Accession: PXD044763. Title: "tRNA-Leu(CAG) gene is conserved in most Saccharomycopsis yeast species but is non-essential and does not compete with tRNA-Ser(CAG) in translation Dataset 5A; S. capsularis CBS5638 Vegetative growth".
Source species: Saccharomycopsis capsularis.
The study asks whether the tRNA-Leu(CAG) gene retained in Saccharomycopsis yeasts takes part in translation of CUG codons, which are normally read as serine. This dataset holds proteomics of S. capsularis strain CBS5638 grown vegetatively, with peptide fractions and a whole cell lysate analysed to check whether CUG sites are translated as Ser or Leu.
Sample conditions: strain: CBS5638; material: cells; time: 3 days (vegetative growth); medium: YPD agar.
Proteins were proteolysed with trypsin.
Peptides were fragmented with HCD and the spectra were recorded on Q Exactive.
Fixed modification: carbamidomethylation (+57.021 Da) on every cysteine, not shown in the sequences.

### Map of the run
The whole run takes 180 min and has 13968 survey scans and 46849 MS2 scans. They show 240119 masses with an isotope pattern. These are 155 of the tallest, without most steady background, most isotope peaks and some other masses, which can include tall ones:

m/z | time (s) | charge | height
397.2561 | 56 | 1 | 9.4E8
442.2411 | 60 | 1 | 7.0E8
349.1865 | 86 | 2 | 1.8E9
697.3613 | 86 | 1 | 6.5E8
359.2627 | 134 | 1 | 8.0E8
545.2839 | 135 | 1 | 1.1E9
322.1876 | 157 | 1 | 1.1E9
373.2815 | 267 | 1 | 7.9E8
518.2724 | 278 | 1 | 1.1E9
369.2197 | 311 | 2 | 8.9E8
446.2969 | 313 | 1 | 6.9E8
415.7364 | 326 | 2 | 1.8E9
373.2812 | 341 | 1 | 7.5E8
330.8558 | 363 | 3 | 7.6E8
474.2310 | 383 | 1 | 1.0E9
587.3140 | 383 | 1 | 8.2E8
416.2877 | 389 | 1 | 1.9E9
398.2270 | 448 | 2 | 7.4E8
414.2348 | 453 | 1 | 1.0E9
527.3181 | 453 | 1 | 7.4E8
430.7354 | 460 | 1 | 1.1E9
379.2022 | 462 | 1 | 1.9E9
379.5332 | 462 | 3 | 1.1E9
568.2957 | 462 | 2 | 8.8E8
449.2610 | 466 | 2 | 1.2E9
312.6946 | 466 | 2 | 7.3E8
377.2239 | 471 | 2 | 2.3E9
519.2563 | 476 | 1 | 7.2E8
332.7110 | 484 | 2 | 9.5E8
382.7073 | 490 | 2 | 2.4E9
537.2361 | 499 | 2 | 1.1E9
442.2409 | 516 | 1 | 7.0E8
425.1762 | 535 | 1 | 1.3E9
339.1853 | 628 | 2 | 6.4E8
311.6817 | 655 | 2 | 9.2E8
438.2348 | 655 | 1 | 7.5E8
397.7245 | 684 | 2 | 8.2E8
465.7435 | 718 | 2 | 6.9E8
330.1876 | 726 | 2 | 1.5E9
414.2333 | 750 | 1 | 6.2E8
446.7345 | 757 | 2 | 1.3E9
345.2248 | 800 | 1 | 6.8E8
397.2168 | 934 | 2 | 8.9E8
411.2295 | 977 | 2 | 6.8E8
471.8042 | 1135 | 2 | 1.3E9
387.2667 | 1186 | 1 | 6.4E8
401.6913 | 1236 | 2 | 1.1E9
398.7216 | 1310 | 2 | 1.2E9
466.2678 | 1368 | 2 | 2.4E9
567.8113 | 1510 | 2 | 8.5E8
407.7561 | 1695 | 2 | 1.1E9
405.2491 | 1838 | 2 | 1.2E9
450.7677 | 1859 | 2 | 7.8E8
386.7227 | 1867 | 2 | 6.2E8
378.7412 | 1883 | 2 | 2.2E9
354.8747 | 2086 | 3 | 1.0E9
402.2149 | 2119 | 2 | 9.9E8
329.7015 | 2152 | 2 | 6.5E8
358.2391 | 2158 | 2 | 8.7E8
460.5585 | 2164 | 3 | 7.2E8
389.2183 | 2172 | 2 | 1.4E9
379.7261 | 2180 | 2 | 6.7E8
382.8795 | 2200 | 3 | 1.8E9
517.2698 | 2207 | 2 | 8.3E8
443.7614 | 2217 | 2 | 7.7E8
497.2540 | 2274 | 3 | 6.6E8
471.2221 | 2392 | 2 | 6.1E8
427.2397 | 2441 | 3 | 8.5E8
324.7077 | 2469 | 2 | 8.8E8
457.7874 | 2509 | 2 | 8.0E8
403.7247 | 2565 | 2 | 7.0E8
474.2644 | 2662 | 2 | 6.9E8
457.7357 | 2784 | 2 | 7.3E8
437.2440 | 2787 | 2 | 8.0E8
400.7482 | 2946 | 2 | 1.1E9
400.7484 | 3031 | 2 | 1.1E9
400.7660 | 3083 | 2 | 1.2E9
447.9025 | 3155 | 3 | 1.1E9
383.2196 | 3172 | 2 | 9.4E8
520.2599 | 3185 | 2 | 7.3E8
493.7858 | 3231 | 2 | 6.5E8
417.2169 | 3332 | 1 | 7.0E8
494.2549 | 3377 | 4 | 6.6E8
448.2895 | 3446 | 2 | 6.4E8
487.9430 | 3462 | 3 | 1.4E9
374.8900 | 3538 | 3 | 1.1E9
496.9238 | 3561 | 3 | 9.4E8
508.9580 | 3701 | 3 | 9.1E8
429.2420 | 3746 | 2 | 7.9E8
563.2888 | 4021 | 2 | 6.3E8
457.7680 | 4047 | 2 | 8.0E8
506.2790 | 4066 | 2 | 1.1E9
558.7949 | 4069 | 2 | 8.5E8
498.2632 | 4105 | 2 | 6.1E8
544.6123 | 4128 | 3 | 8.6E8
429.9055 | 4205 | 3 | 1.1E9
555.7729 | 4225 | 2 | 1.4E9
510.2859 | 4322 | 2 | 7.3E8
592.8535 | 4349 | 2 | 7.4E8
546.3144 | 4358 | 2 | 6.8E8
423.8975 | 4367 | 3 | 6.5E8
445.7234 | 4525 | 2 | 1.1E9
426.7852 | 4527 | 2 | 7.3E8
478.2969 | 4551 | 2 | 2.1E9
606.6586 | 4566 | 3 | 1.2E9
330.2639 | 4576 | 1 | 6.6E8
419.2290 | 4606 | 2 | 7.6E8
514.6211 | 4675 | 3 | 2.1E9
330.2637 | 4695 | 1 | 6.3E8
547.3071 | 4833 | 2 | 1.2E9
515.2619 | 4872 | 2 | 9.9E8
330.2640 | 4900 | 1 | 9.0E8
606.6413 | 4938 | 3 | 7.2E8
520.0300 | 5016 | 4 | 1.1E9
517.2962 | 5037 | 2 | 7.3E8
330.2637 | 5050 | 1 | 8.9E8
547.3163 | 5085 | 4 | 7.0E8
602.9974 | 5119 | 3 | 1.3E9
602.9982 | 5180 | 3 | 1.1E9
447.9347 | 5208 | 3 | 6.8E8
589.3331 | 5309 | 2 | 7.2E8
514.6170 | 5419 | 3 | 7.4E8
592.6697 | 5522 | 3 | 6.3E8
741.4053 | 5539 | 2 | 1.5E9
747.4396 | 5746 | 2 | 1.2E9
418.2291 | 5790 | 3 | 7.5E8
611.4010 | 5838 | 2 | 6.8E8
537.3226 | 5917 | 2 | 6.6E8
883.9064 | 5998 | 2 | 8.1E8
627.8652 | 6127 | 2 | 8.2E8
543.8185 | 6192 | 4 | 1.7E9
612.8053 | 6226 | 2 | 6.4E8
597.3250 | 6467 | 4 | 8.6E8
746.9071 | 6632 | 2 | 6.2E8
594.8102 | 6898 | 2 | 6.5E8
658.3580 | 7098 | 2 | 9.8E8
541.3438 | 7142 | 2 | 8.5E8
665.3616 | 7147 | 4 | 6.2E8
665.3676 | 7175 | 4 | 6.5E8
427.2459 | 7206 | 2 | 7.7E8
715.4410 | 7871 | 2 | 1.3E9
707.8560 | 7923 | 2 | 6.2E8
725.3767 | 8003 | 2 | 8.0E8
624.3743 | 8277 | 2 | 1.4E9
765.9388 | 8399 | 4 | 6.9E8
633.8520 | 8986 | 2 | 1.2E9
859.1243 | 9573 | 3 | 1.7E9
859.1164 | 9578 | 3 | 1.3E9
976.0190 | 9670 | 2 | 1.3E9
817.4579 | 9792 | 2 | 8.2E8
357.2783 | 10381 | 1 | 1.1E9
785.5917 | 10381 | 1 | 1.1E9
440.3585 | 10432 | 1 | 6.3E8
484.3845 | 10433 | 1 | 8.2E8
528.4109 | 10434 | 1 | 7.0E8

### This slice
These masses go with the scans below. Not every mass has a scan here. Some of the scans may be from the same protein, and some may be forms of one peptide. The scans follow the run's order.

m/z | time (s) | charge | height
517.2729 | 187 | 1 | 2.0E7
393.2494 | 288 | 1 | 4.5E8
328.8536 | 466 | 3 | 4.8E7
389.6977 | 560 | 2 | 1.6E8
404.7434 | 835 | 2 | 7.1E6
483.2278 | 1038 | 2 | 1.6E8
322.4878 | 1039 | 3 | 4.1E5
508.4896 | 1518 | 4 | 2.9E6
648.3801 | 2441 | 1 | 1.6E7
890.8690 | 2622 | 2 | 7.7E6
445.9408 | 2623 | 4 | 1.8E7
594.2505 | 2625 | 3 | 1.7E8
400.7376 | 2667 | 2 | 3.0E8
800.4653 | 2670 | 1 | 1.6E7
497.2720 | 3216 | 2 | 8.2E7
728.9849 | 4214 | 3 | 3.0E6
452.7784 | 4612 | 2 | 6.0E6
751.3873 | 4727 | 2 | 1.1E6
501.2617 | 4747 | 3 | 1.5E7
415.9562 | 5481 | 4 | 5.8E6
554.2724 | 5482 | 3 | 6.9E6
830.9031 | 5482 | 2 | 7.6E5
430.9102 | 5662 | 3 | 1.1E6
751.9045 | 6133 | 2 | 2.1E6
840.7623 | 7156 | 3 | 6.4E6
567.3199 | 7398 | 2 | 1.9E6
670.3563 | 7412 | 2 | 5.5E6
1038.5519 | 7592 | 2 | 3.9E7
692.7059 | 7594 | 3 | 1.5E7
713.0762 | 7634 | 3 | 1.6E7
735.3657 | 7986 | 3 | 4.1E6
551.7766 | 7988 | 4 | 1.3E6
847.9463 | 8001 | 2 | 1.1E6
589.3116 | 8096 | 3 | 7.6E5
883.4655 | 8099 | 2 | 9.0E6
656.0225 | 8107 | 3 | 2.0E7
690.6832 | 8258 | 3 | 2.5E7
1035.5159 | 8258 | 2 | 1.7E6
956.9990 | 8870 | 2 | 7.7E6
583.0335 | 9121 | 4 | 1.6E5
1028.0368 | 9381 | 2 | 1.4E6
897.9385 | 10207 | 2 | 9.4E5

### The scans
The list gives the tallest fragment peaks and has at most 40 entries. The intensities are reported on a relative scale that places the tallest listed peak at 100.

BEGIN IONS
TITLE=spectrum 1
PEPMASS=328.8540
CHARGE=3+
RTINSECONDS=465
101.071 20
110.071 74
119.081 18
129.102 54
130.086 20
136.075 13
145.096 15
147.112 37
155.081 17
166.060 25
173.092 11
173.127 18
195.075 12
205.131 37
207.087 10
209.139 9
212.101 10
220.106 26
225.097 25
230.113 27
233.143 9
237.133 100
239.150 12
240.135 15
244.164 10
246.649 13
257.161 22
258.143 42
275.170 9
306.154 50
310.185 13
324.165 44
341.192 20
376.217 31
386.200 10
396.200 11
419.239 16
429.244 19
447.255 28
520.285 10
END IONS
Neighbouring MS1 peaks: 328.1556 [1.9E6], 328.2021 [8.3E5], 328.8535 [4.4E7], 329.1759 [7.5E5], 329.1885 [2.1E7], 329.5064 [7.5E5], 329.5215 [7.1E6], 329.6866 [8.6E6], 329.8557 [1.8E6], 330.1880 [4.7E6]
ID: unidentified

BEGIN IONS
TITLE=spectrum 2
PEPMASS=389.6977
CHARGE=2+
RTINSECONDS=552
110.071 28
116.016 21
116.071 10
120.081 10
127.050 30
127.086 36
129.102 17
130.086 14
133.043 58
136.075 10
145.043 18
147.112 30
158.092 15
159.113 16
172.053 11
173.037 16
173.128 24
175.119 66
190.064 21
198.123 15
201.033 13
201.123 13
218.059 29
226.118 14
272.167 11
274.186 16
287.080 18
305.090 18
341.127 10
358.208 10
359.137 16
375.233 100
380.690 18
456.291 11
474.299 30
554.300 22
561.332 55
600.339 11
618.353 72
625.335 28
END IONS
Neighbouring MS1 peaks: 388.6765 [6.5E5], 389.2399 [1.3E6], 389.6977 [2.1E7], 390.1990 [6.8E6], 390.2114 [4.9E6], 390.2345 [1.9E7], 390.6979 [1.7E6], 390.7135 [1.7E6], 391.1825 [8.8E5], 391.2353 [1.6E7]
ID: unassigned

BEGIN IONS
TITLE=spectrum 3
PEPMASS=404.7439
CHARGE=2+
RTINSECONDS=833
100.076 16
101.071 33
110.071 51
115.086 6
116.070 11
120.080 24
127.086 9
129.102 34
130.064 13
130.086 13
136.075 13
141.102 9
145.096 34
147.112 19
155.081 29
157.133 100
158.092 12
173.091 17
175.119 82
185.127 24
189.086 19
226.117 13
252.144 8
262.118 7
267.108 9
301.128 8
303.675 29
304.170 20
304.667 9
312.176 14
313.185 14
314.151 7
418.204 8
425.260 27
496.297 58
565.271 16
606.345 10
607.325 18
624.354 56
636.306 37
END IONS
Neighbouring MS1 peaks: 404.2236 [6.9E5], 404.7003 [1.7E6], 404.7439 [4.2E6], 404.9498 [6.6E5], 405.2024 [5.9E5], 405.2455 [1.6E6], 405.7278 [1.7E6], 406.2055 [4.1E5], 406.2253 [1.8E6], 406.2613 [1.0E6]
ID: ALQAIHR
Conf.: confident, 98%
Not ruled out: none in contention
Assigned peaks: imm Q (101.071) | imm H (110.071) | a2 (157.133) | y1-NH3 (158.092) | y1 (175.119) | b2 (185.127) | y5-NH3²⁺ (304.170) | y2 (312.176) | b3 (313.185) | y3 (425.260) | y4 (496.297) | y5-NH3 (607.325) | y5 (624.354)

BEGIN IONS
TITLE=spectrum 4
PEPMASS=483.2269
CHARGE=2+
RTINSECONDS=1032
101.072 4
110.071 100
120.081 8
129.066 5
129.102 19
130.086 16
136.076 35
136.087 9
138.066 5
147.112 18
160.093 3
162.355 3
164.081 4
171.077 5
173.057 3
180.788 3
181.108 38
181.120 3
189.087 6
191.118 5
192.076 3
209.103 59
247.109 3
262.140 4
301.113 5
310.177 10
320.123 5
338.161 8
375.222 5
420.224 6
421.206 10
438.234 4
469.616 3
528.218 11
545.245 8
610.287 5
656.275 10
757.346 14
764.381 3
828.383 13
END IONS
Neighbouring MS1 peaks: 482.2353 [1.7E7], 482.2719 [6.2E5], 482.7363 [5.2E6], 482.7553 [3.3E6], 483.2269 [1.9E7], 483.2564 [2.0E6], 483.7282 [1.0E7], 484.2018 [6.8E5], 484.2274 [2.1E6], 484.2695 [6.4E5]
ID: HAFGDQYK
Conf.: confident, 99%
Not ruled out: none in contention
Assigned peaks: imm Q (101.072) | imm H (110.071) | imm F (120.081) | y1-H2O (129.102) | y1-NH3 (130.086) | imm Y (136.076) | y1 (147.112) | int GD (173.057) | a2 (181.108) | b2 (209.103) | int GDQ (301.113) | y2 (310.177) | int FGD (320.123) | b3-H2O (338.161) | y3-H2O (420.224) | y3-NH3 (421.206) | y3 (438.234) | b5 (528.218) | y5 (610.287) | b6 (656.275) | y6 (757.346) | y7 (828.383)

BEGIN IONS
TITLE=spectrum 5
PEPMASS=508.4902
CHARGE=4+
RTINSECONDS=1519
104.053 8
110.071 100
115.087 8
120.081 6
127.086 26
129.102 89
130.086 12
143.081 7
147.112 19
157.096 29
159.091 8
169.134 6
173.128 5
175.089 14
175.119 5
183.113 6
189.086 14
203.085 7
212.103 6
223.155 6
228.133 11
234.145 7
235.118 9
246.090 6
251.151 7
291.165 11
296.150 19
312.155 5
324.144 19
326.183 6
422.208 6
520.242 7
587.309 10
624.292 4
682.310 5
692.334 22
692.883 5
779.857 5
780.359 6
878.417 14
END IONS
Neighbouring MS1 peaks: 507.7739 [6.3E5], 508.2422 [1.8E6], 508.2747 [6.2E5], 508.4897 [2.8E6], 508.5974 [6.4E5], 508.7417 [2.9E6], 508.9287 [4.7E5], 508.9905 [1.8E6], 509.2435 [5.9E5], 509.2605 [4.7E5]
ID: GVAMNPVDHPHGGGNHQHIG
Conf.: leaning, 65%
Not ruled out: anything else (doubtful, 35%)
Assigned peaks: imm M (104.053) | imm H (110.071) | a2 (129.102) | b2 (157.096) | int AM-CO (175.089) | int AM (203.085) | int NP (212.103) | int HI-CO (223.155) | b3 (228.133) | int HP (235.118) | int MN (246.090) | int HI (251.151) | y5²⁺ (296.150) | int PVD (312.155) | y3 (326.183) | y15³⁺ (520.242) | y12²⁺ (624.292) | y15²⁺ (779.857) | b16-H2O²⁺ (780.359)

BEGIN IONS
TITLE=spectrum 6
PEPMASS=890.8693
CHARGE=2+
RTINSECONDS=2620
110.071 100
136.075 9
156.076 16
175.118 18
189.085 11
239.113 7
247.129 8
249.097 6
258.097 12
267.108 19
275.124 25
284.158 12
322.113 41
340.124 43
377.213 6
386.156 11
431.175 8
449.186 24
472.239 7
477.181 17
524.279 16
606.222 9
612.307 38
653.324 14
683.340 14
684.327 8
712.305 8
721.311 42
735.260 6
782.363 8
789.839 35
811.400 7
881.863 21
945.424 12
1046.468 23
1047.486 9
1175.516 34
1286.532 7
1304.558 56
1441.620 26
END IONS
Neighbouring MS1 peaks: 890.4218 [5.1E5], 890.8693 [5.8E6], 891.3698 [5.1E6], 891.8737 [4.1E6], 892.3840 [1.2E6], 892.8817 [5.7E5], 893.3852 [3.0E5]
ID: SDHHEETYEEFTTR
Conf.: confident, 99%
Not ruled out: none in contention
Assigned peaks: imm H (110.071) | imm Y (136.075) | y1 (175.118) | int HE-CO (239.113) | int HH-CO (247.129) | int HE-H2O (249.097) | int HE (267.108) | int HH (275.124) | b3-H2O (322.113) | b3 (340.124) | y3 (377.213) | a4 (449.186) | b4 (477.181) | y4 (524.279) | b5 (606.222) | y5 (653.324) | y11-H2O²⁺ (712.305) | y11²⁺ (721.311) | b6 (735.260) | y6 (782.363) | y12²⁺ (789.839) | precursor-H2O²⁺ (881.863) | y7 (945.424) | y8 (1046.468) | y9 (1175.516) | y10-H2O (1286.532) | y10 (1304.558) | y11 (1441.620)

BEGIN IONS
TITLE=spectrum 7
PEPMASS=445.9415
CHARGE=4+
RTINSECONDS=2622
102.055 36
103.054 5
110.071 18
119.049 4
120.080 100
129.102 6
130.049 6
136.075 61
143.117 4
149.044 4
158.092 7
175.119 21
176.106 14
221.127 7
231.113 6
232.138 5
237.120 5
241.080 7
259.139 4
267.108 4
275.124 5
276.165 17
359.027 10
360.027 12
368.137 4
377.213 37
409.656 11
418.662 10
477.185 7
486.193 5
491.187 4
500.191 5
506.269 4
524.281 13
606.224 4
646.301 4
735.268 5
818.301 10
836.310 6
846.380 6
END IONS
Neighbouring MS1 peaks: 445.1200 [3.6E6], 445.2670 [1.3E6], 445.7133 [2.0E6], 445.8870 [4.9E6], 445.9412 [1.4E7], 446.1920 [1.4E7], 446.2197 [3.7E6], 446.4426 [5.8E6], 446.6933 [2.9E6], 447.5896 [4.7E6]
The same neutral mass as scan 6, in a different charge state and at about the same time. Recurring here: that scan's b4, b5, b6, y1, y3 and y4.
ID: SDHHEETYEEFTTR
Conf.: confident, 99%
Not ruled out: none in contention
Assigned peaks: imm E (102.055) | imm H (110.071) | imm F (120.080) | imm Y (136.075) | y1-NH3 (158.092) | y1 (175.119) | y2-NH3 (259.139) | int HE (267.108) | int HH (275.124) | y2 (276.165) | b6²⁺ (368.137) | y3 (377.213) | b7-H2O²⁺ (409.656) | b7²⁺ (418.662) | b4 (477.185) | b8-H2O²⁺ (491.187) | b8²⁺ (500.191) | y4-H2O (506.269) | y4 (524.281) | b5 (606.224) | b6 (735.268) | b7-H2O (818.301) | b7 (836.310)

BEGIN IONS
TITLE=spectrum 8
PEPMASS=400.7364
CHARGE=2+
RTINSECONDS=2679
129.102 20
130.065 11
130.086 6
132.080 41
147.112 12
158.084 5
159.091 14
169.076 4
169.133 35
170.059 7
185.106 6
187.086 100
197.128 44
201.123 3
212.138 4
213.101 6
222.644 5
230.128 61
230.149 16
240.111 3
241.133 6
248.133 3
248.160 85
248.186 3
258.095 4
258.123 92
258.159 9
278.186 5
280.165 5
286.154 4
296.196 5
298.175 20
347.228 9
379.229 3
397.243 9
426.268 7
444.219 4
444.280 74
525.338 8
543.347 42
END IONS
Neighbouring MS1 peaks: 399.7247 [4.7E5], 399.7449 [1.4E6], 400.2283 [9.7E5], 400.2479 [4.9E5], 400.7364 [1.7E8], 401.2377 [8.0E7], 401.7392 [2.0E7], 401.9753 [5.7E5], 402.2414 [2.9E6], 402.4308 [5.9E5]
ID: AWVPVTK
Conf.: confident, 98%
Not ruled out: none in contention
Assigned peaks: y1-H2O (129.102) | y1-NH3 (130.086) | y1 (147.112) | imm W (159.091) | int VP-CO (169.133) | int VP (197.128) | int VT (201.123) | y4²⁺ (222.644) | a2 (230.128) | y2-H2O (230.149) | b2-H2O (240.111) | y2 (248.160) | b2 (258.123) | int WV-CO (258.159) | int PVT-H2O (280.165) | int WV (286.154) | int VPV (296.196) | int PVT (298.175) | y3 (347.228) | int VPVT (397.243) | y4-H2O (426.268) | y4 (444.280) | y5-H2O (525.338) | y5 (543.347)

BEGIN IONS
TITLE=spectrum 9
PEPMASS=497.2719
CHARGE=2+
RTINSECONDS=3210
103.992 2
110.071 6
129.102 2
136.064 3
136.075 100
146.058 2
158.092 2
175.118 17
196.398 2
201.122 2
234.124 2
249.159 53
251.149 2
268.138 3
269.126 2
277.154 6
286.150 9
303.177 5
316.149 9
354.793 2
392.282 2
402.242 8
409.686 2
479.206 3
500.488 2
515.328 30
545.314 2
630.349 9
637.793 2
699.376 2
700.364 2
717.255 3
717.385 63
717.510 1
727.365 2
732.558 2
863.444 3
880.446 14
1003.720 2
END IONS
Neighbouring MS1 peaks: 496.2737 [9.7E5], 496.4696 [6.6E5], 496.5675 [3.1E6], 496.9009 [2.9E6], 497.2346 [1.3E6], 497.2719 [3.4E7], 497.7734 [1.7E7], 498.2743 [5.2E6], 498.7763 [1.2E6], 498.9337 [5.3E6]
ID: LYSDLVQR
Conf.: confident, 99%
Not ruled out: none in contention
Assigned peaks: imm Y (136.075) | y1-NH3 (158.092) | y1 (175.118) | a2 (249.159) | b2 (277.154) | y2-NH3 (286.150) | y2 (303.177) | int SDL (316.149) | y3 (402.242) | b4 (479.206) | y4 (515.328) | y5 (630.349) | y6-H2O (699.376) | y6-NH3 (700.364) | y6 (717.385) | y7 (880.446)

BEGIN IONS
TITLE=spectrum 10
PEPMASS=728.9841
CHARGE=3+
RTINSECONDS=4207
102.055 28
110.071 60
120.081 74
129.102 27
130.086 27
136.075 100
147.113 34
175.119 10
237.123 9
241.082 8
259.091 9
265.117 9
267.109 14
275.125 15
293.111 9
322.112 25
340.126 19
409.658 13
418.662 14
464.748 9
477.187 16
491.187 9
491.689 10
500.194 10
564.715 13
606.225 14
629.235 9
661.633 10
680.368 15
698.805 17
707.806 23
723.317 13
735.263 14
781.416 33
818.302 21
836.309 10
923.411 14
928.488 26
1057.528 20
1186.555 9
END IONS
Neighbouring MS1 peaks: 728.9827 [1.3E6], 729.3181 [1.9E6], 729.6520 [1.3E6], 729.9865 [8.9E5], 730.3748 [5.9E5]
Against scan 7, this peptide measures about 404.19 Da heavier. Shared peaks include that scan's b4, b5, b6, b7, b7²⁺ and b8²⁺. Moved by the same mass: that scan's y2 to 680.368 (y5 here), y3 to 781.416 (y6 here), y4 to 928.488 (y7 here).
ID: SDHHEETYEEFTTRFEK
Conf.: confident, 99%
Not ruled out: none in contention
Assigned peaks: imm E (102.055) | imm H (110.071) | imm F (120.081) | y1-H2O (129.102) | y1-NH3 (130.086) | imm Y (136.075) | y1 (147.113) | int TY-CO (237.123) | int EE-H2O (241.082) | int EE (259.091) | int TY (265.117) | int HE (267.109) | int HH (275.125) | int YE (293.111) | b3-H2O (322.112) | b3 (340.126) | b7-H2O²⁺ (409.658) | b7²⁺ (418.662) | y7²⁺ (464.748) | b4 (477.187) | b8-H2O²⁺ (491.187) | b8-H2O²⁺ M+1 (491.689) | b8²⁺ (500.194) | b9²⁺ (564.715) | b5 (606.225) | b10²⁺ (629.235) | y15³⁺ (661.633) | y5 (680.368) | precursor-NH3³⁺ (723.317) | b6 (735.263) | y6 (781.416) | b7-H2O (818.302) | b7 (836.309) | y14²⁺ (923.411) | y7 (928.488) | y8 (1057.528) | y9 (1186.555)

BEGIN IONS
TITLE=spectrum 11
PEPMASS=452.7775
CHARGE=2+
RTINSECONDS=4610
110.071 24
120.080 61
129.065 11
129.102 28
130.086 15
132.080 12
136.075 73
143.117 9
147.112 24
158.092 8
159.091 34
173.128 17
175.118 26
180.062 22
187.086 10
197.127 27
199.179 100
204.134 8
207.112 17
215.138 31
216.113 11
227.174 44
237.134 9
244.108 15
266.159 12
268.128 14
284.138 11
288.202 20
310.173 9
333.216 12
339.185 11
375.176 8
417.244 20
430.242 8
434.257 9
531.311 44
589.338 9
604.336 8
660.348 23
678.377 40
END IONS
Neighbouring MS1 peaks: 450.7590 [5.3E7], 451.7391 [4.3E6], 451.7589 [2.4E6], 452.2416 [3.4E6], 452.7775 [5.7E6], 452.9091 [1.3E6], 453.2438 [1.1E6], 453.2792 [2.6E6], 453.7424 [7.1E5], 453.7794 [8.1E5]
ID: LLFPTSVK
Conf.: fairly confident, 95%
Not ruled out: none in contention
Assigned peaks: imm F (120.080) | y1-H2O (129.102) | y1-NH3 (130.086) | y1 (147.112) | a2 (199.179) | b2 (227.174) | y5²⁺ (266.159) | y4 (434.257) | y5 (531.311) | y6 (678.377)

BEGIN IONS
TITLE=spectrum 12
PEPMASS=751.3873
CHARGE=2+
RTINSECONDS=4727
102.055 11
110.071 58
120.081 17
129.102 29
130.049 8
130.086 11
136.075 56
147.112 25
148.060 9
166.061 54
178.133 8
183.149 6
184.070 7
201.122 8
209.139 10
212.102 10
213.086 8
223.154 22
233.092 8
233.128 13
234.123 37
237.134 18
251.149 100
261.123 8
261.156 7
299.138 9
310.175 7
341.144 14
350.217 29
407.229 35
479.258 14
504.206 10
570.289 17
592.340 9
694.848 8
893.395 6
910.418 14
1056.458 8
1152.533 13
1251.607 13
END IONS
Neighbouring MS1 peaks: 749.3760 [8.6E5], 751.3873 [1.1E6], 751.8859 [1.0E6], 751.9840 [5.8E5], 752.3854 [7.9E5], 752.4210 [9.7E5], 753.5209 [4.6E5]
ID: IHVELPNEYPYK
Conf.: confident, 99%
Not ruled out: none in contention
Assigned peaks: imm E (102.055) | imm H (110.071) | y1-H2O (129.102) | y1-NH3 (130.086) | imm Y (136.075) | y1 (147.112) | int HV-CO (209.139) | int PN (212.102) | a2 (223.154) | int YP-CO (233.128) | int HV (237.134) | b2 (251.149) | int YP (261.123) | y2 (310.175) | int PNE (341.144) | b3 (350.217) | y3 (407.229) | b4 (479.258) | int PNEY (504.206) | y4 (570.289) | b5 (592.340) | y11²⁺ (694.848) | y7-NH3 (893.395) | y7 (910.418) | y10 (1251.607)

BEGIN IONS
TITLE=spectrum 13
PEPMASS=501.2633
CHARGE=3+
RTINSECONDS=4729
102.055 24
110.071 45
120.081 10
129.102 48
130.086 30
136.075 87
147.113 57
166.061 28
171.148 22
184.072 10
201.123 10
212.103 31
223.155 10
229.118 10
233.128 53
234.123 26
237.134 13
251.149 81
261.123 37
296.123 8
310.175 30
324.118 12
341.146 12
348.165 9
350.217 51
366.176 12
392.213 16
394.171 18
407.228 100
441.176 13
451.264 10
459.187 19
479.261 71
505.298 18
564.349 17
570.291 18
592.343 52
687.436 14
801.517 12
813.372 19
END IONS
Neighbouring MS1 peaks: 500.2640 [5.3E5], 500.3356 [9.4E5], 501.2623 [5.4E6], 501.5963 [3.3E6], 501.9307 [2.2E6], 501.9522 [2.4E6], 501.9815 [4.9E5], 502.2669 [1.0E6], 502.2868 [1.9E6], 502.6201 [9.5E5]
Same neutral mass as scan 12, in a different charge state and at about the same time. The peaks in common include scan 12's b2, b3, b4, b5, y1, y2, y3 and y4.
ID: IHVELPNEYPYK
Conf.: confident, 99%
Not ruled out: none in contention
Assigned peaks: imm E (102.055) | imm H (110.071) | y1-H2O (129.102) | y1-NH3 (130.086) | imm Y (136.075) | y1 (147.113) | int VE-CO (201.123) | int PN (212.103) | a2 (223.155) | int VE (229.118) | int YP-CO (233.128) | int HV (237.134) | b2 (251.149) | int YP (261.123) | y2 (310.175) | int PNE (341.146) | int HVE-H2O (348.165) | b3 (350.217) | int HVE (366.176) | y3 (407.228) | a4 (451.264) | b4 (479.261) | a5 (564.349) | y4 (570.291) | b5 (592.343) | y6 (813.372)

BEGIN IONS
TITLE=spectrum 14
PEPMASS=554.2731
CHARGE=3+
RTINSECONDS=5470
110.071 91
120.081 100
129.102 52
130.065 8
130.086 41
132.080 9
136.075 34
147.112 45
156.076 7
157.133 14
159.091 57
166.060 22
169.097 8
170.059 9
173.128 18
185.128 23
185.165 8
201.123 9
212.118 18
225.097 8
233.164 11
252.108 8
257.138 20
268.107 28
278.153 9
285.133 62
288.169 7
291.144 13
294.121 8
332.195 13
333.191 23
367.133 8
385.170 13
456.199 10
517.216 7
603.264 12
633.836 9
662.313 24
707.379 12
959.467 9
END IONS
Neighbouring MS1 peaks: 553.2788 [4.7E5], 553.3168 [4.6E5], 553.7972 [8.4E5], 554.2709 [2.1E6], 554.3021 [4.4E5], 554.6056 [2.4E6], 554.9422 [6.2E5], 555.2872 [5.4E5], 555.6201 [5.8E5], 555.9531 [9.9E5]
ID: FHGGGFVN[+0.9840]HNLFWK
Conf.: fairly confident, 90%
Not ruled out: FHGGGFVNHN[+0.9840]LFWK (doubtful, 5%)
Assigned peaks for the leading candidate: imm H (110.071) | imm F (120.081) | y1-H2O (129.102) | y1-NH3 (130.086) | y1 (147.112) | imm W (159.091) | int HN (252.108) | a2 (257.138) | b2 (285.133) | y2 (333.191) | int N[+0.9840]HN (367.133) | b5 (456.199) | b6 (603.264) | y5 (707.379) | y7 (959.467)

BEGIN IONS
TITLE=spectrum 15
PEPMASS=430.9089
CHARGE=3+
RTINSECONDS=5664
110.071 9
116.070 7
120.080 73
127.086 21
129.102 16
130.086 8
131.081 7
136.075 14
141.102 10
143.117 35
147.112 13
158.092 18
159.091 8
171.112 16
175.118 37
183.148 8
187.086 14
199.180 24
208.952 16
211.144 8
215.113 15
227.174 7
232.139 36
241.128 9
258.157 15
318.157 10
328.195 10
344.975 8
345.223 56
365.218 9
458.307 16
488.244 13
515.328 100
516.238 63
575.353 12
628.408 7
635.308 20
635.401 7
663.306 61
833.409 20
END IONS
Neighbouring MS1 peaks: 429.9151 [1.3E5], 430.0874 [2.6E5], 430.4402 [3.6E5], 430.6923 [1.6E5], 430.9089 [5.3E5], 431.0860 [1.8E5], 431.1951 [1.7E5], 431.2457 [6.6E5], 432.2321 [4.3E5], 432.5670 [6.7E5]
ID: TREEFLGLLGR
Conf.: confident, 99%
Not ruled out: none in contention
Assigned peaks: imm F (120.080) | int LG-CO (143.117) | y1-NH3 (158.092) | int LG (171.112) | y1 (175.118) | int LL-CO (199.180) | y2-NH3 (215.113) | int LL (227.174) | y2 (232.139) | b2-NH3 (241.128) | b2 (258.157) | y3-NH3 (328.195) | y3 (345.223) | y4 (458.307) | a4 (488.244) | y5 (515.328) | b4 (516.238) | y6 (628.408) | a5 (635.308) | b5 (663.306) | b7 (833.409)

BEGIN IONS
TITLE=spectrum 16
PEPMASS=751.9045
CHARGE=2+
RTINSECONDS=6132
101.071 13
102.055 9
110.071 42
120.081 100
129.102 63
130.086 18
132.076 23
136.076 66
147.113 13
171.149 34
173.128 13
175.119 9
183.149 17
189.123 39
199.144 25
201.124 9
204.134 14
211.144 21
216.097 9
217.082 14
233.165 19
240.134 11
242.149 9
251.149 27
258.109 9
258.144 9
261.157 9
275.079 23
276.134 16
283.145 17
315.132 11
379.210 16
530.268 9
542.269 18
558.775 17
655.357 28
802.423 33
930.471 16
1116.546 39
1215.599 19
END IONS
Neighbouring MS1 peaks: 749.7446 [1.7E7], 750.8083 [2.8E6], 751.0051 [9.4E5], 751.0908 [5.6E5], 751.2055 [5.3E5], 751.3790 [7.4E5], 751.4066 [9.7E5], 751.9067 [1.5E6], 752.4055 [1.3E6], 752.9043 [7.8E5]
ID: IHQYLFQEGVVVA
Conf.: confident, 99%
Not ruled out: none in contention
Assigned peaks: imm Q (101.071) | imm E (102.055) | imm H (110.071) | imm F (120.081) | imm Y (136.076) | int VV-CO (171.149) | y2 (189.123) | int VV (199.144) | int LF-CO (233.165) | b2 (251.149) | int QE (258.109) | int LF (261.157) | int FQ (276.134) | int QEG (315.132) | b3 (379.210) | b8²⁺ (530.268) | b4 (542.269) | b9²⁺ (558.775) | b5 (655.357) | b6 (802.423) | b7 (930.471) | b9 (1116.546) | b10 (1215.599)

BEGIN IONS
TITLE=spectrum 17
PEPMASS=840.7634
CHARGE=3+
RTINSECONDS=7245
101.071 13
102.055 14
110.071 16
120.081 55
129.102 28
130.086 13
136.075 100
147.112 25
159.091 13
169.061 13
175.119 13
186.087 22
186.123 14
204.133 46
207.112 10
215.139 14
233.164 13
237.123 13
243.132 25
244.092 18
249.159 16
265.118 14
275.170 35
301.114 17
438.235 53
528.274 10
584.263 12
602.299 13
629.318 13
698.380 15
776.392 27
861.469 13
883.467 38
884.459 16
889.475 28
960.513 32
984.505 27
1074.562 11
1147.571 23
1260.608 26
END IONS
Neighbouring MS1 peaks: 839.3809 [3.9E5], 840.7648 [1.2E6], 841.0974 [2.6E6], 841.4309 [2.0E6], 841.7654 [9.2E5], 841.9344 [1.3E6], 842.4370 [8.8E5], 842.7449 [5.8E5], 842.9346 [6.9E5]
ID: LREETFIANEGIYTGQFIYAGK
Conf.: confident, 99%
Not ruled out: none in contention
Assigned peaks: imm Q (101.071) | imm E (102.055) | imm F (120.081) | y1-H2O (129.102) | y1-NH3 (130.086) | imm Y (136.075) | y1 (147.112) | int AN (186.087) | y2-H2O (186.123) | y2 (204.133) | int YT-CO (237.123) | int NE (244.092) | int YT (265.118) | y3 (275.170) | int NEG (301.114) | y4 (438.235) | b4 (528.274) | b10²⁺ (602.299) | b5 (629.318) | y6 (698.380) | b6 (776.392) | y8 (883.467) | b7 (889.475) | b8 (960.513) | y9 (984.505) | b9 (1074.562) | y10 (1147.571) | b11 (1260.608)

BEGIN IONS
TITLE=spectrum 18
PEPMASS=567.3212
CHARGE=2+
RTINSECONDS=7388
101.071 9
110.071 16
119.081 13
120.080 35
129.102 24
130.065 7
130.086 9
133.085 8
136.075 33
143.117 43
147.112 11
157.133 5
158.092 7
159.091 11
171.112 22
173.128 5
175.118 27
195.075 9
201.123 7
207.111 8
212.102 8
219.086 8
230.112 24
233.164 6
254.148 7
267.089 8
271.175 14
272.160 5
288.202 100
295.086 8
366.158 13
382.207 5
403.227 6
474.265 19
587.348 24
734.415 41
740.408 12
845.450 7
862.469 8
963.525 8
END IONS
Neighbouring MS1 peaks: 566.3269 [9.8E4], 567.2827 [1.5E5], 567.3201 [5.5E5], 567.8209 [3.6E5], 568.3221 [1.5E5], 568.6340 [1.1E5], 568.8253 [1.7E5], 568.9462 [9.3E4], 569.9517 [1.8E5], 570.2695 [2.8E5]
ID: GLTQFIADLR
Conf.: confident, 99%
Not ruled out: none in contention
Assigned peaks: imm Q (101.071) | imm F (120.080) | a2 (143.117) | y1-NH3 (158.092) | b2 (171.112) | y1 (175.118) | int TQ-H2O (212.102) | int TQ (230.112) | b3-H2O (254.148) | y2-NH3 (271.175) | b3 (272.160) | y2 (288.202) | b4-H2O (382.207) | y3 (403.227) | y4 (474.265) | y5 (587.348) | y6 (734.415) | y7-NH3 (845.450) | y7 (862.469) | y8 (963.525)

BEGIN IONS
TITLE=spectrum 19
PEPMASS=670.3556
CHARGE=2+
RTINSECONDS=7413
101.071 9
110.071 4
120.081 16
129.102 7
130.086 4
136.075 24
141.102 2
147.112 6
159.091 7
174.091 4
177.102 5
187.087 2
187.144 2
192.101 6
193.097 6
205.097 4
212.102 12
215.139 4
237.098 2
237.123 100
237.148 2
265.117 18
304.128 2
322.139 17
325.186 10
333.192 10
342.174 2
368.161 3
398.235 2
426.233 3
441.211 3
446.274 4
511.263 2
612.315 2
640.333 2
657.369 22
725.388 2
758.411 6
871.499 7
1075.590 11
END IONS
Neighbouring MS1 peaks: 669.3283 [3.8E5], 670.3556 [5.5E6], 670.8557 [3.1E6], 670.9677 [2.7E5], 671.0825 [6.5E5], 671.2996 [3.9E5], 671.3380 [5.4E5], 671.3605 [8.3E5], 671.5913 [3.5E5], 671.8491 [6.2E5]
ID: TYGFLTPNLWK
Conf.: confident, 99%
Not ruled out: none in contention
Assigned peaks: imm F (120.081) | y1-H2O (129.102) | y1-NH3 (130.086) | imm Y (136.075) | y1 (147.112) | imm W (159.091) | int GF-CO (177.102) | int LT-CO (187.144) | int GF (205.097) | int PN (212.102) | int LT (215.139) | a2 (237.123) | b2 (265.117) | b3-H2O (304.128) | b3 (322.139) | int PNL (325.186) | y2 (333.192) | int YGF (368.161) | int LTPN (426.233) | y3 (446.274) | int PNLW (511.263) | y5 (657.369) | y6 (758.411) | y7 (871.499) | y9 (1075.590)

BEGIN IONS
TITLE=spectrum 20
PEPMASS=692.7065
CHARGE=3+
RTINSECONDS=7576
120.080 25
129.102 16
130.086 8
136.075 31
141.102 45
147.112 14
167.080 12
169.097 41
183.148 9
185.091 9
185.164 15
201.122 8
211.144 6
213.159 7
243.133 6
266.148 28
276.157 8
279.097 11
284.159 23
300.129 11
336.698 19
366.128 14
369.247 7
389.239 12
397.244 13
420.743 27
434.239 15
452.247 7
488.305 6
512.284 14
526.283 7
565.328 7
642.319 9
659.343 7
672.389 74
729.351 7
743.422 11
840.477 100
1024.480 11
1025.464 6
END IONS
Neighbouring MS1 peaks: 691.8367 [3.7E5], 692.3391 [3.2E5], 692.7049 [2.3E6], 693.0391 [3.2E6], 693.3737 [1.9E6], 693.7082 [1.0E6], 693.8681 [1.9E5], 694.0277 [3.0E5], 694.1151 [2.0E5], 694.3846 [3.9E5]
ID: VLNNAFSYDLVPAPSVIEK
Conf.: confident, 99%
Not ruled out: none in contention
Assigned peaks: imm F (120.080) | y1-H2O (129.102) | y1-NH3 (130.086) | imm Y (136.075) | int PA-CO (141.102) | y1 (147.112) | int PS-H2O (167.080) | int PA (169.097) | int PS (185.091) | a2 (185.164) | b2 (213.159) | int IE (243.133) | int PAP (266.148) | y2 (276.157) | int YD (279.097) | int PSV (284.159) | int NNA (300.129) | y6²⁺ (336.698) | int SYD (366.128) | y3 (389.239) | int PSVI (397.244) | y8²⁺ (420.743) | int PAPSV (452.247) | y4 (488.305) | b5 (512.284) | int PSVIE (526.283) | int PAPSVI (565.328) | b6-NH3 (642.319) | b6 (659.343) | y6 (672.389) | b7-NH3 (729.351) | y7 (743.422) | y8 (840.477)

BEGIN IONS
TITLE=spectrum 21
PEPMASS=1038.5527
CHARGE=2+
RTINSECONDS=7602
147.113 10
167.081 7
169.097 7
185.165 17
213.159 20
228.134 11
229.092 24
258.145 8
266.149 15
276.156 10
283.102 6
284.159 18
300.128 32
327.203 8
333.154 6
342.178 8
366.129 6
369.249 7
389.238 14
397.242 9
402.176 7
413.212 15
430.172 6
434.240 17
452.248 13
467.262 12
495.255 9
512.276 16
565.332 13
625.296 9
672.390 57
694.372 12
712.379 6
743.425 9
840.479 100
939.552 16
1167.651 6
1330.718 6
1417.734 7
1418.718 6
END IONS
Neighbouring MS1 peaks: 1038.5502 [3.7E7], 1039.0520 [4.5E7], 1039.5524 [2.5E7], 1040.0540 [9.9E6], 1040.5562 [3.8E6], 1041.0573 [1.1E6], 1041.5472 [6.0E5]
Same neutral mass as scan 20, in a different charge state and at about the same time. The peaks in common include that scan's b2, b5, y1, y2, y3, y6, y7 and y8.
ID: VLNNAFSYDLVPAPSVIEK
Conf.: confident, 99%
Not ruled out: none in contention
Assigned peaks: y1 (147.113) | int PA (169.097) | a2 (185.165) | b2 (213.159) | int LN (228.134) | int NN (229.092) | y2-H2O (258.145) | int PAP (266.149) | y2 (276.156) | int PSV (284.159) | int NNA (300.128) | b3 (327.203) | int NAF (333.154) | int LNN (342.178) | int SYD (366.129) | y3 (389.238) | int PSVI (397.242) | int LNNA (413.212) | int PAPSV (452.248) | b5-NH3 (495.255) | b5 (512.276) | int PAPSVI (565.332) | y6 (672.390) | y7 (743.425) | y8 (840.479) | y9 (939.552) | y11 (1167.651) | y12 (1330.718) | y13 (1417.734)

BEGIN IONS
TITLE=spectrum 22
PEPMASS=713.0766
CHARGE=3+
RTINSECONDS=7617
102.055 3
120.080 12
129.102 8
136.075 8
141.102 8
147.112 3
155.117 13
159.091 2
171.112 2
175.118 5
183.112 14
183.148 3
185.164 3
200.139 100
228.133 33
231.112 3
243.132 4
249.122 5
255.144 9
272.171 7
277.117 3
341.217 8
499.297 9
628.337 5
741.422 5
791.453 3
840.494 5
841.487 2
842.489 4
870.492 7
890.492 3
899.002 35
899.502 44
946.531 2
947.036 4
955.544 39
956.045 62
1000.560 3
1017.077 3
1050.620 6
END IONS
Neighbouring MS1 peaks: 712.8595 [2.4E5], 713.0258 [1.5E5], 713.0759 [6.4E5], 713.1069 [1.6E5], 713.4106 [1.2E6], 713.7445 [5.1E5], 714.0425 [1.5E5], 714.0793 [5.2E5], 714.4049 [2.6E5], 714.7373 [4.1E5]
ID: none found

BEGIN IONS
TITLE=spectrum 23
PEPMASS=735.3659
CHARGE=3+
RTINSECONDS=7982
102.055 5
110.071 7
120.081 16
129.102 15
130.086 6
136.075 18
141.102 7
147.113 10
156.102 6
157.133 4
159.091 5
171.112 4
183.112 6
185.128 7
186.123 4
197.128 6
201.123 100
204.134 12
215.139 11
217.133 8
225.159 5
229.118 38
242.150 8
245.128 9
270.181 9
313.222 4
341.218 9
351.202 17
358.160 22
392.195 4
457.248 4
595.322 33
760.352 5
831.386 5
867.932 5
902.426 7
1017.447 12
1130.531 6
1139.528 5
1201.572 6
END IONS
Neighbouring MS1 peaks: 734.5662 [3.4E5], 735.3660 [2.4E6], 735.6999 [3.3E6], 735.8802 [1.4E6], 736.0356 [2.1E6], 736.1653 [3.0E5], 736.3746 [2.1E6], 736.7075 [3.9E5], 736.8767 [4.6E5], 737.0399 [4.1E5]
ID: DIEIYSLCEHHLVPFFGK
Conf.: fairly confident, 90%
Not ruled out: none in contention
Assigned peaks: imm E (102.055) | imm H (110.071) | imm F (120.081) | y1-H2O (129.102) | y1-NH3 (130.086) | imm Y (136.075) | y1 (147.113) | y2-H2O (186.123) | int VP (197.128) | a2 (201.123) | y2 (204.134) | int PF-CO (217.133) | b2 (229.118) | int PF (245.128) | y3 (351.202) | b3 (358.160) | int PFF (392.195) | y5 (595.322)

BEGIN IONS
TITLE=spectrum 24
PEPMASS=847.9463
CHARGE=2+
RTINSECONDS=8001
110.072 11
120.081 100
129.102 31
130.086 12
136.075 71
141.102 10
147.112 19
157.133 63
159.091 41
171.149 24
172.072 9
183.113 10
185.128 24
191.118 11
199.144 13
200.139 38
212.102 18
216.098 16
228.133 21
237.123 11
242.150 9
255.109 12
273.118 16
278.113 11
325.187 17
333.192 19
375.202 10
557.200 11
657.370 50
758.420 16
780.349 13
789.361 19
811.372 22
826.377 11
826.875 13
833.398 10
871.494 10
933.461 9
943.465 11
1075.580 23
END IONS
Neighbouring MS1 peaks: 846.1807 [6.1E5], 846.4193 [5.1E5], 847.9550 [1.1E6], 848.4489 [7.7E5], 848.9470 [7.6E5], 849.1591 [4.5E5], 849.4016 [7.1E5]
Against scan 19, this peptide measures about 355.18 Da heavier. The peaks in common include scan 19's y1, y2, y5, y6, y7 and y9.
ID: AIGNTYGFLTPNLWK
Conf.: confident, 98%
Not ruled out: none in contention
Assigned peaks: imm F (120.081) | y1-H2O (129.102) | y1-NH3 (130.086) | imm Y (136.075) | y1 (147.112) | a2 (157.133) | imm W (159.091) | int GN (172.072) | b2 (185.128) | int NL-CO (200.139) | int PN (212.102) | int NT (216.098) | int NL (228.133) | b3 (242.150) | int GNT-H2O (255.109) | int GNT (273.118) | int PNL (325.187) | y2 (333.192) | y5 (657.370) | y6 (758.420) | y7 (871.494) | y9 (1075.580)

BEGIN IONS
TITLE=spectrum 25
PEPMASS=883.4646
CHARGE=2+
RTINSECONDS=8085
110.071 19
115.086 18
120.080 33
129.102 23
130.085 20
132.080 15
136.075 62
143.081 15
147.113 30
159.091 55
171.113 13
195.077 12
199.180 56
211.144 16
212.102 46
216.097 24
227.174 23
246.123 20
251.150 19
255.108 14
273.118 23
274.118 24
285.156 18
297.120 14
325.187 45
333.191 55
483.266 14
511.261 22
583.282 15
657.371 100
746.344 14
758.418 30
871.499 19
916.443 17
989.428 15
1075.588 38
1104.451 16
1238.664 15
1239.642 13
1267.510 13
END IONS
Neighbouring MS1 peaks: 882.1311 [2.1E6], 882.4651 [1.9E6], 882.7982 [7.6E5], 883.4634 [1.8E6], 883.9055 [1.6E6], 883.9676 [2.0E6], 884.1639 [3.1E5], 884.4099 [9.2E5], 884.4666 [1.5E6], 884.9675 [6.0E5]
Against scan 24, the neutral mass is about 71.04 Da heavier. Shared peaks include scan 24's y1, y2, y5, y6, y7 and y9.
ID: AAIGNTYGFLTPNLWK
Conf.: confident, 99%
Not ruled out: none in contention
Assigned peaks: a2 (115.086) | imm F (120.080) | y1-H2O (129.102) | y1-NH3 (130.085) | imm Y (136.075) | b2 (143.081) | y1 (147.113) | imm W (159.091) | int IG (171.113) | int PN (212.102) | int NT (216.097) | int GNT-H2O (255.108) | int GNT (273.118) | int IGN (285.156) | int PNL (325.187) | y2 (333.191) | y5 (657.371) | y6 (758.418) | y7 (871.499) | y9 (1075.588) | y10 (1238.664)

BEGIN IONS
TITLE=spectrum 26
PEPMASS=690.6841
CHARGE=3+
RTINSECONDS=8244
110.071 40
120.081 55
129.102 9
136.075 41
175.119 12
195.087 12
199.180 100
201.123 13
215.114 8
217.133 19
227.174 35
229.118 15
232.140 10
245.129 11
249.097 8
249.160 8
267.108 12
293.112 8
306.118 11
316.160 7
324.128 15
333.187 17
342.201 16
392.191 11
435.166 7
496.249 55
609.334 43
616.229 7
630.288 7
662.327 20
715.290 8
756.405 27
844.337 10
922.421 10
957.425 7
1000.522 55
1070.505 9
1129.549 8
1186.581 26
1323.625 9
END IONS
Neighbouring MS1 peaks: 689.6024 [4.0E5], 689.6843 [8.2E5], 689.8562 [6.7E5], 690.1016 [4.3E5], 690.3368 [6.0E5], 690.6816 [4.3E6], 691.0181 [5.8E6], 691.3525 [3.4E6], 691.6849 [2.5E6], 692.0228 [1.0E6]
ID: ILDLYEHGEPFFLYTGR
Conf.: confident, 99%
Not ruled out: none in contention
Assigned peaks: imm H (110.071) | imm F (120.081) | imm Y (136.075) | y1 (175.119) | int HG (195.087) | a2 (199.180) | int LD-CO (201.123) | y2-NH3 (215.114) | int PF-CO (217.133) | b2 (227.174) | int LD (229.118) | y2 (232.140) | int PF (245.129) | int EH-H2O (249.097) | int EH (267.108) | int YE (293.112) | int EHG-H2O (306.118) | y3-NH3 (316.160) | int EHG (324.128) | y3 (333.187) | b3 (342.201) | y4 (496.249) | y5 (609.334) | y11²⁺ (662.327) | y6 (756.405) | y15²⁺ (922.421) | y8 (1000.522) | b9 (1070.505) | y9 (1129.549) | y10 (1186.581) | y11 (1323.625)

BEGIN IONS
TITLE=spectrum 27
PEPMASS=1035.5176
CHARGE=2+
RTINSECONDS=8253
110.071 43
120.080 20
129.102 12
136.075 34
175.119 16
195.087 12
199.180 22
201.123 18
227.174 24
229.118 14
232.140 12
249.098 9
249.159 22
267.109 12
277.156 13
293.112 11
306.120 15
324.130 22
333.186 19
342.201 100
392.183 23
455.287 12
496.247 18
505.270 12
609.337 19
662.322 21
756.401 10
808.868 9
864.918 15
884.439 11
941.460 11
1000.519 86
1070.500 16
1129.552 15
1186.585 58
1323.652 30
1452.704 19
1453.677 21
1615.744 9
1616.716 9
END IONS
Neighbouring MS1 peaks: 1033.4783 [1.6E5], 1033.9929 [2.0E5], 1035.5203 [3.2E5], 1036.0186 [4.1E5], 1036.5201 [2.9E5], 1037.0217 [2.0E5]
Same neutral mass as scan 26, at another charge and at about the same time. The peaks in common include that scan's y4, y5, y6, y8, y9, y10, y11 and y11²⁺.
ID: ILDLYEHGEPFFLYTGR
Conf.: confident, 99%
Not ruled out: none in contention
Assigned peaks: imm H (110.071) | imm F (120.080) | imm Y (136.075) | y1 (175.119) | int HG (195.087) | a2 (199.180) | int LD-CO (201.123) | b2 (227.174) | int LD (229.118) | y2 (232.140) | int EH-H2O (249.098) | int LY-CO (249.159) | int EH (267.109) | int LY (277.156) | int YE (293.112) | int EHG-H2O (306.120) | int EHG (324.130) | y3 (333.186) | b3 (342.201) | int DLY (392.183) | b4 (455.287) | y4 (496.247) | y5 (609.337) | y11²⁺ (662.322) | y6 (756.401) | y14²⁺ (864.918) | b7 (884.439) | b8 (941.460) | y8 (1000.519) | b9 (1070.500) | y9 (1129.552) | y10 (1186.585) | y11 (1323.652) | y12 (1452.704) | y13 (1615.744)

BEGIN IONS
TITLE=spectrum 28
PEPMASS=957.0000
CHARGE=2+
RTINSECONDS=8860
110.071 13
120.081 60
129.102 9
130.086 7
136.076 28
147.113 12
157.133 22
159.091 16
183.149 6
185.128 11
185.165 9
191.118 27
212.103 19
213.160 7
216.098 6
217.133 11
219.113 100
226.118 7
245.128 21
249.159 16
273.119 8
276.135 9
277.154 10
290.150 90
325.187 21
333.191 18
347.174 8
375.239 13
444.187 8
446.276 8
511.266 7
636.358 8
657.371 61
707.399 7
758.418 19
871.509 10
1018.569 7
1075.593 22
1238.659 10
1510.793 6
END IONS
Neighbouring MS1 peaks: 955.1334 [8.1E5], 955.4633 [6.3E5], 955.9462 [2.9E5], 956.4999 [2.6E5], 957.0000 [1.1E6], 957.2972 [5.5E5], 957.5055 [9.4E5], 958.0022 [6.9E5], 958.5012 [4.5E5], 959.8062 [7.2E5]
Against scan 25, this peptide measures about 147.07 Da heavier. The peaks in common include scan 25's y1, y2, y5, y6, y7, y9 and y10. Moved by the same mass: scan 25's b2 to 290.150 (b3 here).
ID: FAAIGNTYGFLTPNLWK
Conf.: confident, 99%
Not ruled out: none in contention
Assigned peaks: imm F (120.081) | y1-H2O (129.102) | y1-NH3 (130.086) | imm Y (136.076) | y1 (147.113) | int AI-CO (157.133) | imm W (159.091) | int AI (185.128) | a2 (191.118) | int PN (212.103) | int NT (216.098) | b2 (219.113) | int GNT (273.119) | b3 (290.150) | int PNL (325.187) | y2 (333.191) | y3 (446.276) | int PNLW (511.266) | y5 (657.371) | y6 (758.418) | y7 (871.509) | y8 (1018.569) | y9 (1075.593) | y10 (1238.659)

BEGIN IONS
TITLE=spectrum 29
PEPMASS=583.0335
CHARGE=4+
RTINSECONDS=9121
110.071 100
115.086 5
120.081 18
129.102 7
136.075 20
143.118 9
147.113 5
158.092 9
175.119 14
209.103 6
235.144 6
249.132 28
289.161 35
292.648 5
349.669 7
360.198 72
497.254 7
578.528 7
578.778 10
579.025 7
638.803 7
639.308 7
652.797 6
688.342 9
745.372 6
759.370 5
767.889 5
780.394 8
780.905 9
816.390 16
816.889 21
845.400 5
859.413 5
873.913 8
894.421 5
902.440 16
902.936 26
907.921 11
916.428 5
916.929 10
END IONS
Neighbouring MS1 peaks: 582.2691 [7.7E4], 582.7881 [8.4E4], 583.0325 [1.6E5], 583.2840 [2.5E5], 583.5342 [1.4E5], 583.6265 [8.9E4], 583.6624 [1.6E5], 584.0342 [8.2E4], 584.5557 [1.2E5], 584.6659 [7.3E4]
ID: not identified

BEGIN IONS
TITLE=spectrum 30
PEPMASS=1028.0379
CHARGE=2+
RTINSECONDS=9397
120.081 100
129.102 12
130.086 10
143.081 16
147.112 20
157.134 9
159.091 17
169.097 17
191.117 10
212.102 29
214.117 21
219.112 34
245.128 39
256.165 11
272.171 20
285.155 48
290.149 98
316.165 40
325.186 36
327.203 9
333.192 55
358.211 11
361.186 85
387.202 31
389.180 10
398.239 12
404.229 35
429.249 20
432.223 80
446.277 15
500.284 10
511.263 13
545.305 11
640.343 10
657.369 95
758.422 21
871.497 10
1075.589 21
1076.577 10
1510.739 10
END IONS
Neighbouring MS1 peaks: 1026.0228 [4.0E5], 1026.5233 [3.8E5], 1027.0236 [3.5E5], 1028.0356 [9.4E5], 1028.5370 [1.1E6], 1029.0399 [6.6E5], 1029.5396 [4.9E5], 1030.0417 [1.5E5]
Compared with scan 28, the neutral mass is about 142.08 Da heavier. Recurring here: scan 28's y1, y2, y3, y5, y6, y7 and y9. Moved by the same mass: that scan's b2 to 361.186 (b4 here), b3 to 432.223 (b5 here).
ID: AAFAAIGNTYGFLTPNLWK
Conf.: confident, 99%
Not ruled out: none in contention
Assigned peaks: imm F (120.081) | y1-H2O (129.102) | y1-NH3 (130.086) | b2 (143.081) | y1 (147.112) | imm W (159.091) | int AF-CO (191.117) | int PN (212.102) | int AF (219.112) | int AAI (256.165) | int IGN (285.155) | b3 (290.149) | y2-NH3 (316.165) | int PNL (325.186) | y2 (333.192) | b4 (361.186) | a5 (404.229) | y3-NH3 (429.249) | b5 (432.223) | y3 (446.277) | int PNLW (511.263) | b6 (545.305) | y5-NH3 (640.343) | y5 (657.369) | y6 (758.422) | y7 (871.497) | y9 (1075.589)

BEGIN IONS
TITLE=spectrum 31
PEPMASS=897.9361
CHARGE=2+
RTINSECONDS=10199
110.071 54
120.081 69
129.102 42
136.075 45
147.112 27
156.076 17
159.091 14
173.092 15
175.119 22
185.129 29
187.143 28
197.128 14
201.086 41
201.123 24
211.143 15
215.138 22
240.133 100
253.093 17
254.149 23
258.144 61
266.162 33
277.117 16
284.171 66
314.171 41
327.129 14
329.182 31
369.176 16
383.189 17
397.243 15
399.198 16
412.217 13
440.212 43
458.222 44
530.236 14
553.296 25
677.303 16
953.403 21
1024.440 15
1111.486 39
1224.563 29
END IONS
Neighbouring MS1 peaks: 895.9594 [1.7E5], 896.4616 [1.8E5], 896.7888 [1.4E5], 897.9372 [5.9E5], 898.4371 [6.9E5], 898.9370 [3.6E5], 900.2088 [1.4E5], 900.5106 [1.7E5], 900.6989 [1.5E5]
ID: no reliable match

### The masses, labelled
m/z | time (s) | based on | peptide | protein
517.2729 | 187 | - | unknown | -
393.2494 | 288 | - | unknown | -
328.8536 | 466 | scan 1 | unknown | -
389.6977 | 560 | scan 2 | unknown | -
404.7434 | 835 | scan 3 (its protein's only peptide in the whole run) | ALQAIHR | Aspartokinase (A0AAV5QNZ9) (rests on one peptide)
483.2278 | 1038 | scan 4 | HAFGDQYK | Isocitrate dehydrogenase [NADP] (A0AAV5QV52)
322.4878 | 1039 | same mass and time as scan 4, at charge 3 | HAFGDQYK | Isocitrate dehydrogenase [NADP] (A0AAV5QV52)
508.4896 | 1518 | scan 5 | GVAMNPVDHPHGGGNHQHIG (uncertain) | Ribosomal 60S subunit protein L2B (A0AAV5QVW7), if the peptide is right
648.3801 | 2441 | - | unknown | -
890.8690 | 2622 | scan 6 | SDHHEETYEEFTTR | Cytochrome c oxidase subunit 6, mitochondrial (A0AAV5QIE4)
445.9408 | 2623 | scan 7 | SDHHEETYEEFTTR | Cytochrome c oxidase subunit 6, mitochondrial (A0AAV5QIE4)
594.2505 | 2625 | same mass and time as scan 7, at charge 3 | SDHHEETYEEFTTR | Cytochrome c oxidase subunit 6, mitochondrial (A0AAV5QIE4)
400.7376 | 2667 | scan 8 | AWVPVTK | Small ribosomal subunit protein uS5 (A0AAV5QEY5)
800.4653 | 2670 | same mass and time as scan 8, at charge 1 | AWVPVTK | Small ribosomal subunit protein uS5 (A0AAV5QEY5)
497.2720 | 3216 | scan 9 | LYSDLVQR | Mitochondrial import inner membrane translocase subunit (A0AAV5QR44)
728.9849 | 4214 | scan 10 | SDHHEETYEEFTTRFEK | Cytochrome c oxidase subunit 6, mitochondrial (A0AAV5QIE4)
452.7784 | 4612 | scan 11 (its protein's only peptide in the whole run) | LLFPTSVK | U3 small nucleolar ribonucleoprotein protein IMP4 (A0AAV5QDS3) (rests on one peptide)
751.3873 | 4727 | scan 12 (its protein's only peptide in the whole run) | IHVELPNEYPYK | E2 ubiquitin-conjugating protein (A0AAV5QEU2) (rests on one peptide)
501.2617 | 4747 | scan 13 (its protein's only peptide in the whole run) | IHVELPNEYPYK | E2 ubiquitin-conjugating protein (A0AAV5QEU2) (rests on one peptide)
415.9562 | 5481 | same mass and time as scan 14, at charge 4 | FHGGGFVN[+0.9840]HNLFWK (site uncertain) | Superoxide dismutase (A0AAV5QJ74)
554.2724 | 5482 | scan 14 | FHGGGFVN[+0.9840]HNLFWK (site uncertain) | Superoxide dismutase (A0AAV5QJ74)
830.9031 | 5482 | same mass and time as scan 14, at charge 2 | FHGGGFVN[+0.9840]HNLFWK (site uncertain) | Superoxide dismutase (A0AAV5QJ74)
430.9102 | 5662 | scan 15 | TREEFLGLLGR | GTP cyclohydrolase 1 (A0AAV5QTG5)
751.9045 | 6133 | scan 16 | IHQYLFQEGVVVA | Ribosomal 40S subunit protein S10A (A0AAV5QUM2)
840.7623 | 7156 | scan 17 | LREETFIANEGIYTGQFIYAGK | Ribosomal 60S subunit protein L2B (A0AAV5QVW7)
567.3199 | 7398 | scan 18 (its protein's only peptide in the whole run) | GLTQFIADLR | AP-2 complex subunit alpha (A0AAV5QS11) (rests on one peptide)
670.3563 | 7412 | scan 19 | TYGFLTPNLWK | Small ribosomal subunit protein uS5 (A0AAV5QEY5)
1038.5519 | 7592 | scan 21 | VLNNAFSYDLVPAPSVIEK | Cytochrome c oxidase subunit 6, mitochondrial (A0AAV5QIE4)
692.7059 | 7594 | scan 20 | VLNNAFSYDLVPAPSVIEK | Cytochrome c oxidase subunit 6, mitochondrial (A0AAV5QIE4)
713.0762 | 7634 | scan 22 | unknown | -
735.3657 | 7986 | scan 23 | DIEIYSLCEHHLVPFFGK | GTP cyclohydrolase 1 (A0AAV5QTG5)
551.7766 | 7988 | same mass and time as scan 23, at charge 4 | DIEIYSLCEHHLVPFFGK | GTP cyclohydrolase 1 (A0AAV5QTG5)
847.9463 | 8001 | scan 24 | AIGNTYGFLTPNLWK | Small ribosomal subunit protein uS5 (A0AAV5QEY5)
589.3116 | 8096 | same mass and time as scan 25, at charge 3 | AAIGNTYGFLTPNLWK | Small ribosomal subunit protein uS5 (A0AAV5QEY5)
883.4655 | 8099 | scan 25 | AAIGNTYGFLTPNLWK | Small ribosomal subunit protein uS5 (A0AAV5QEY5)
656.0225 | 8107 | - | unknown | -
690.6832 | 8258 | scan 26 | ILDLYEHGEPFFLYTGR | Tryptophan--tRNA ligase, cytoplasmic (A0AAV5QH38)
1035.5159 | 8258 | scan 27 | ILDLYEHGEPFFLYTGR | Tryptophan--tRNA ligase, cytoplasmic (A0AAV5QH38)
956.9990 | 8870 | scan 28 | FAAIGNTYGFLTPNLWK | Small ribosomal subunit protein uS5 (A0AAV5QEY5)
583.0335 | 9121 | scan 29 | unknown | -
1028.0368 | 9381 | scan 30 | AAFAAIGNTYGFLTPNLWK | Small ribosomal subunit protein uS5 (A0AAV5QEY5)
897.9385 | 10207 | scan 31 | unknown | -

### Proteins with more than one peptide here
- Scans 6, 7, 10, 20 and 21: 3 peptides of Cytochrome c oxidase subunit 6, mitochondrial (DASC09_018970, A0AAV5QIE4, Saccharomycopsis crataegensis). These scans cover residues 35-51 and 65-83 of its 141 residues.
- Scans 8, 19, 24, 25, 28 and 30: 6 peptides of Small ribosomal subunit protein uS5 (DASC09_004760, A0AAV5QEY5, Saccharomycopsis crataegensis). These scans cover residues 26-32 and 205-223 of its 243 residues.
- Scans 15 and 23: 2 peptides of GTP cyclohydrolase 1 (DASC09_050120, A0AAV5QTG5, Saccharomycopsis crataegensis). These scans cover residues 207-224 and 313-323 of its 324 residues.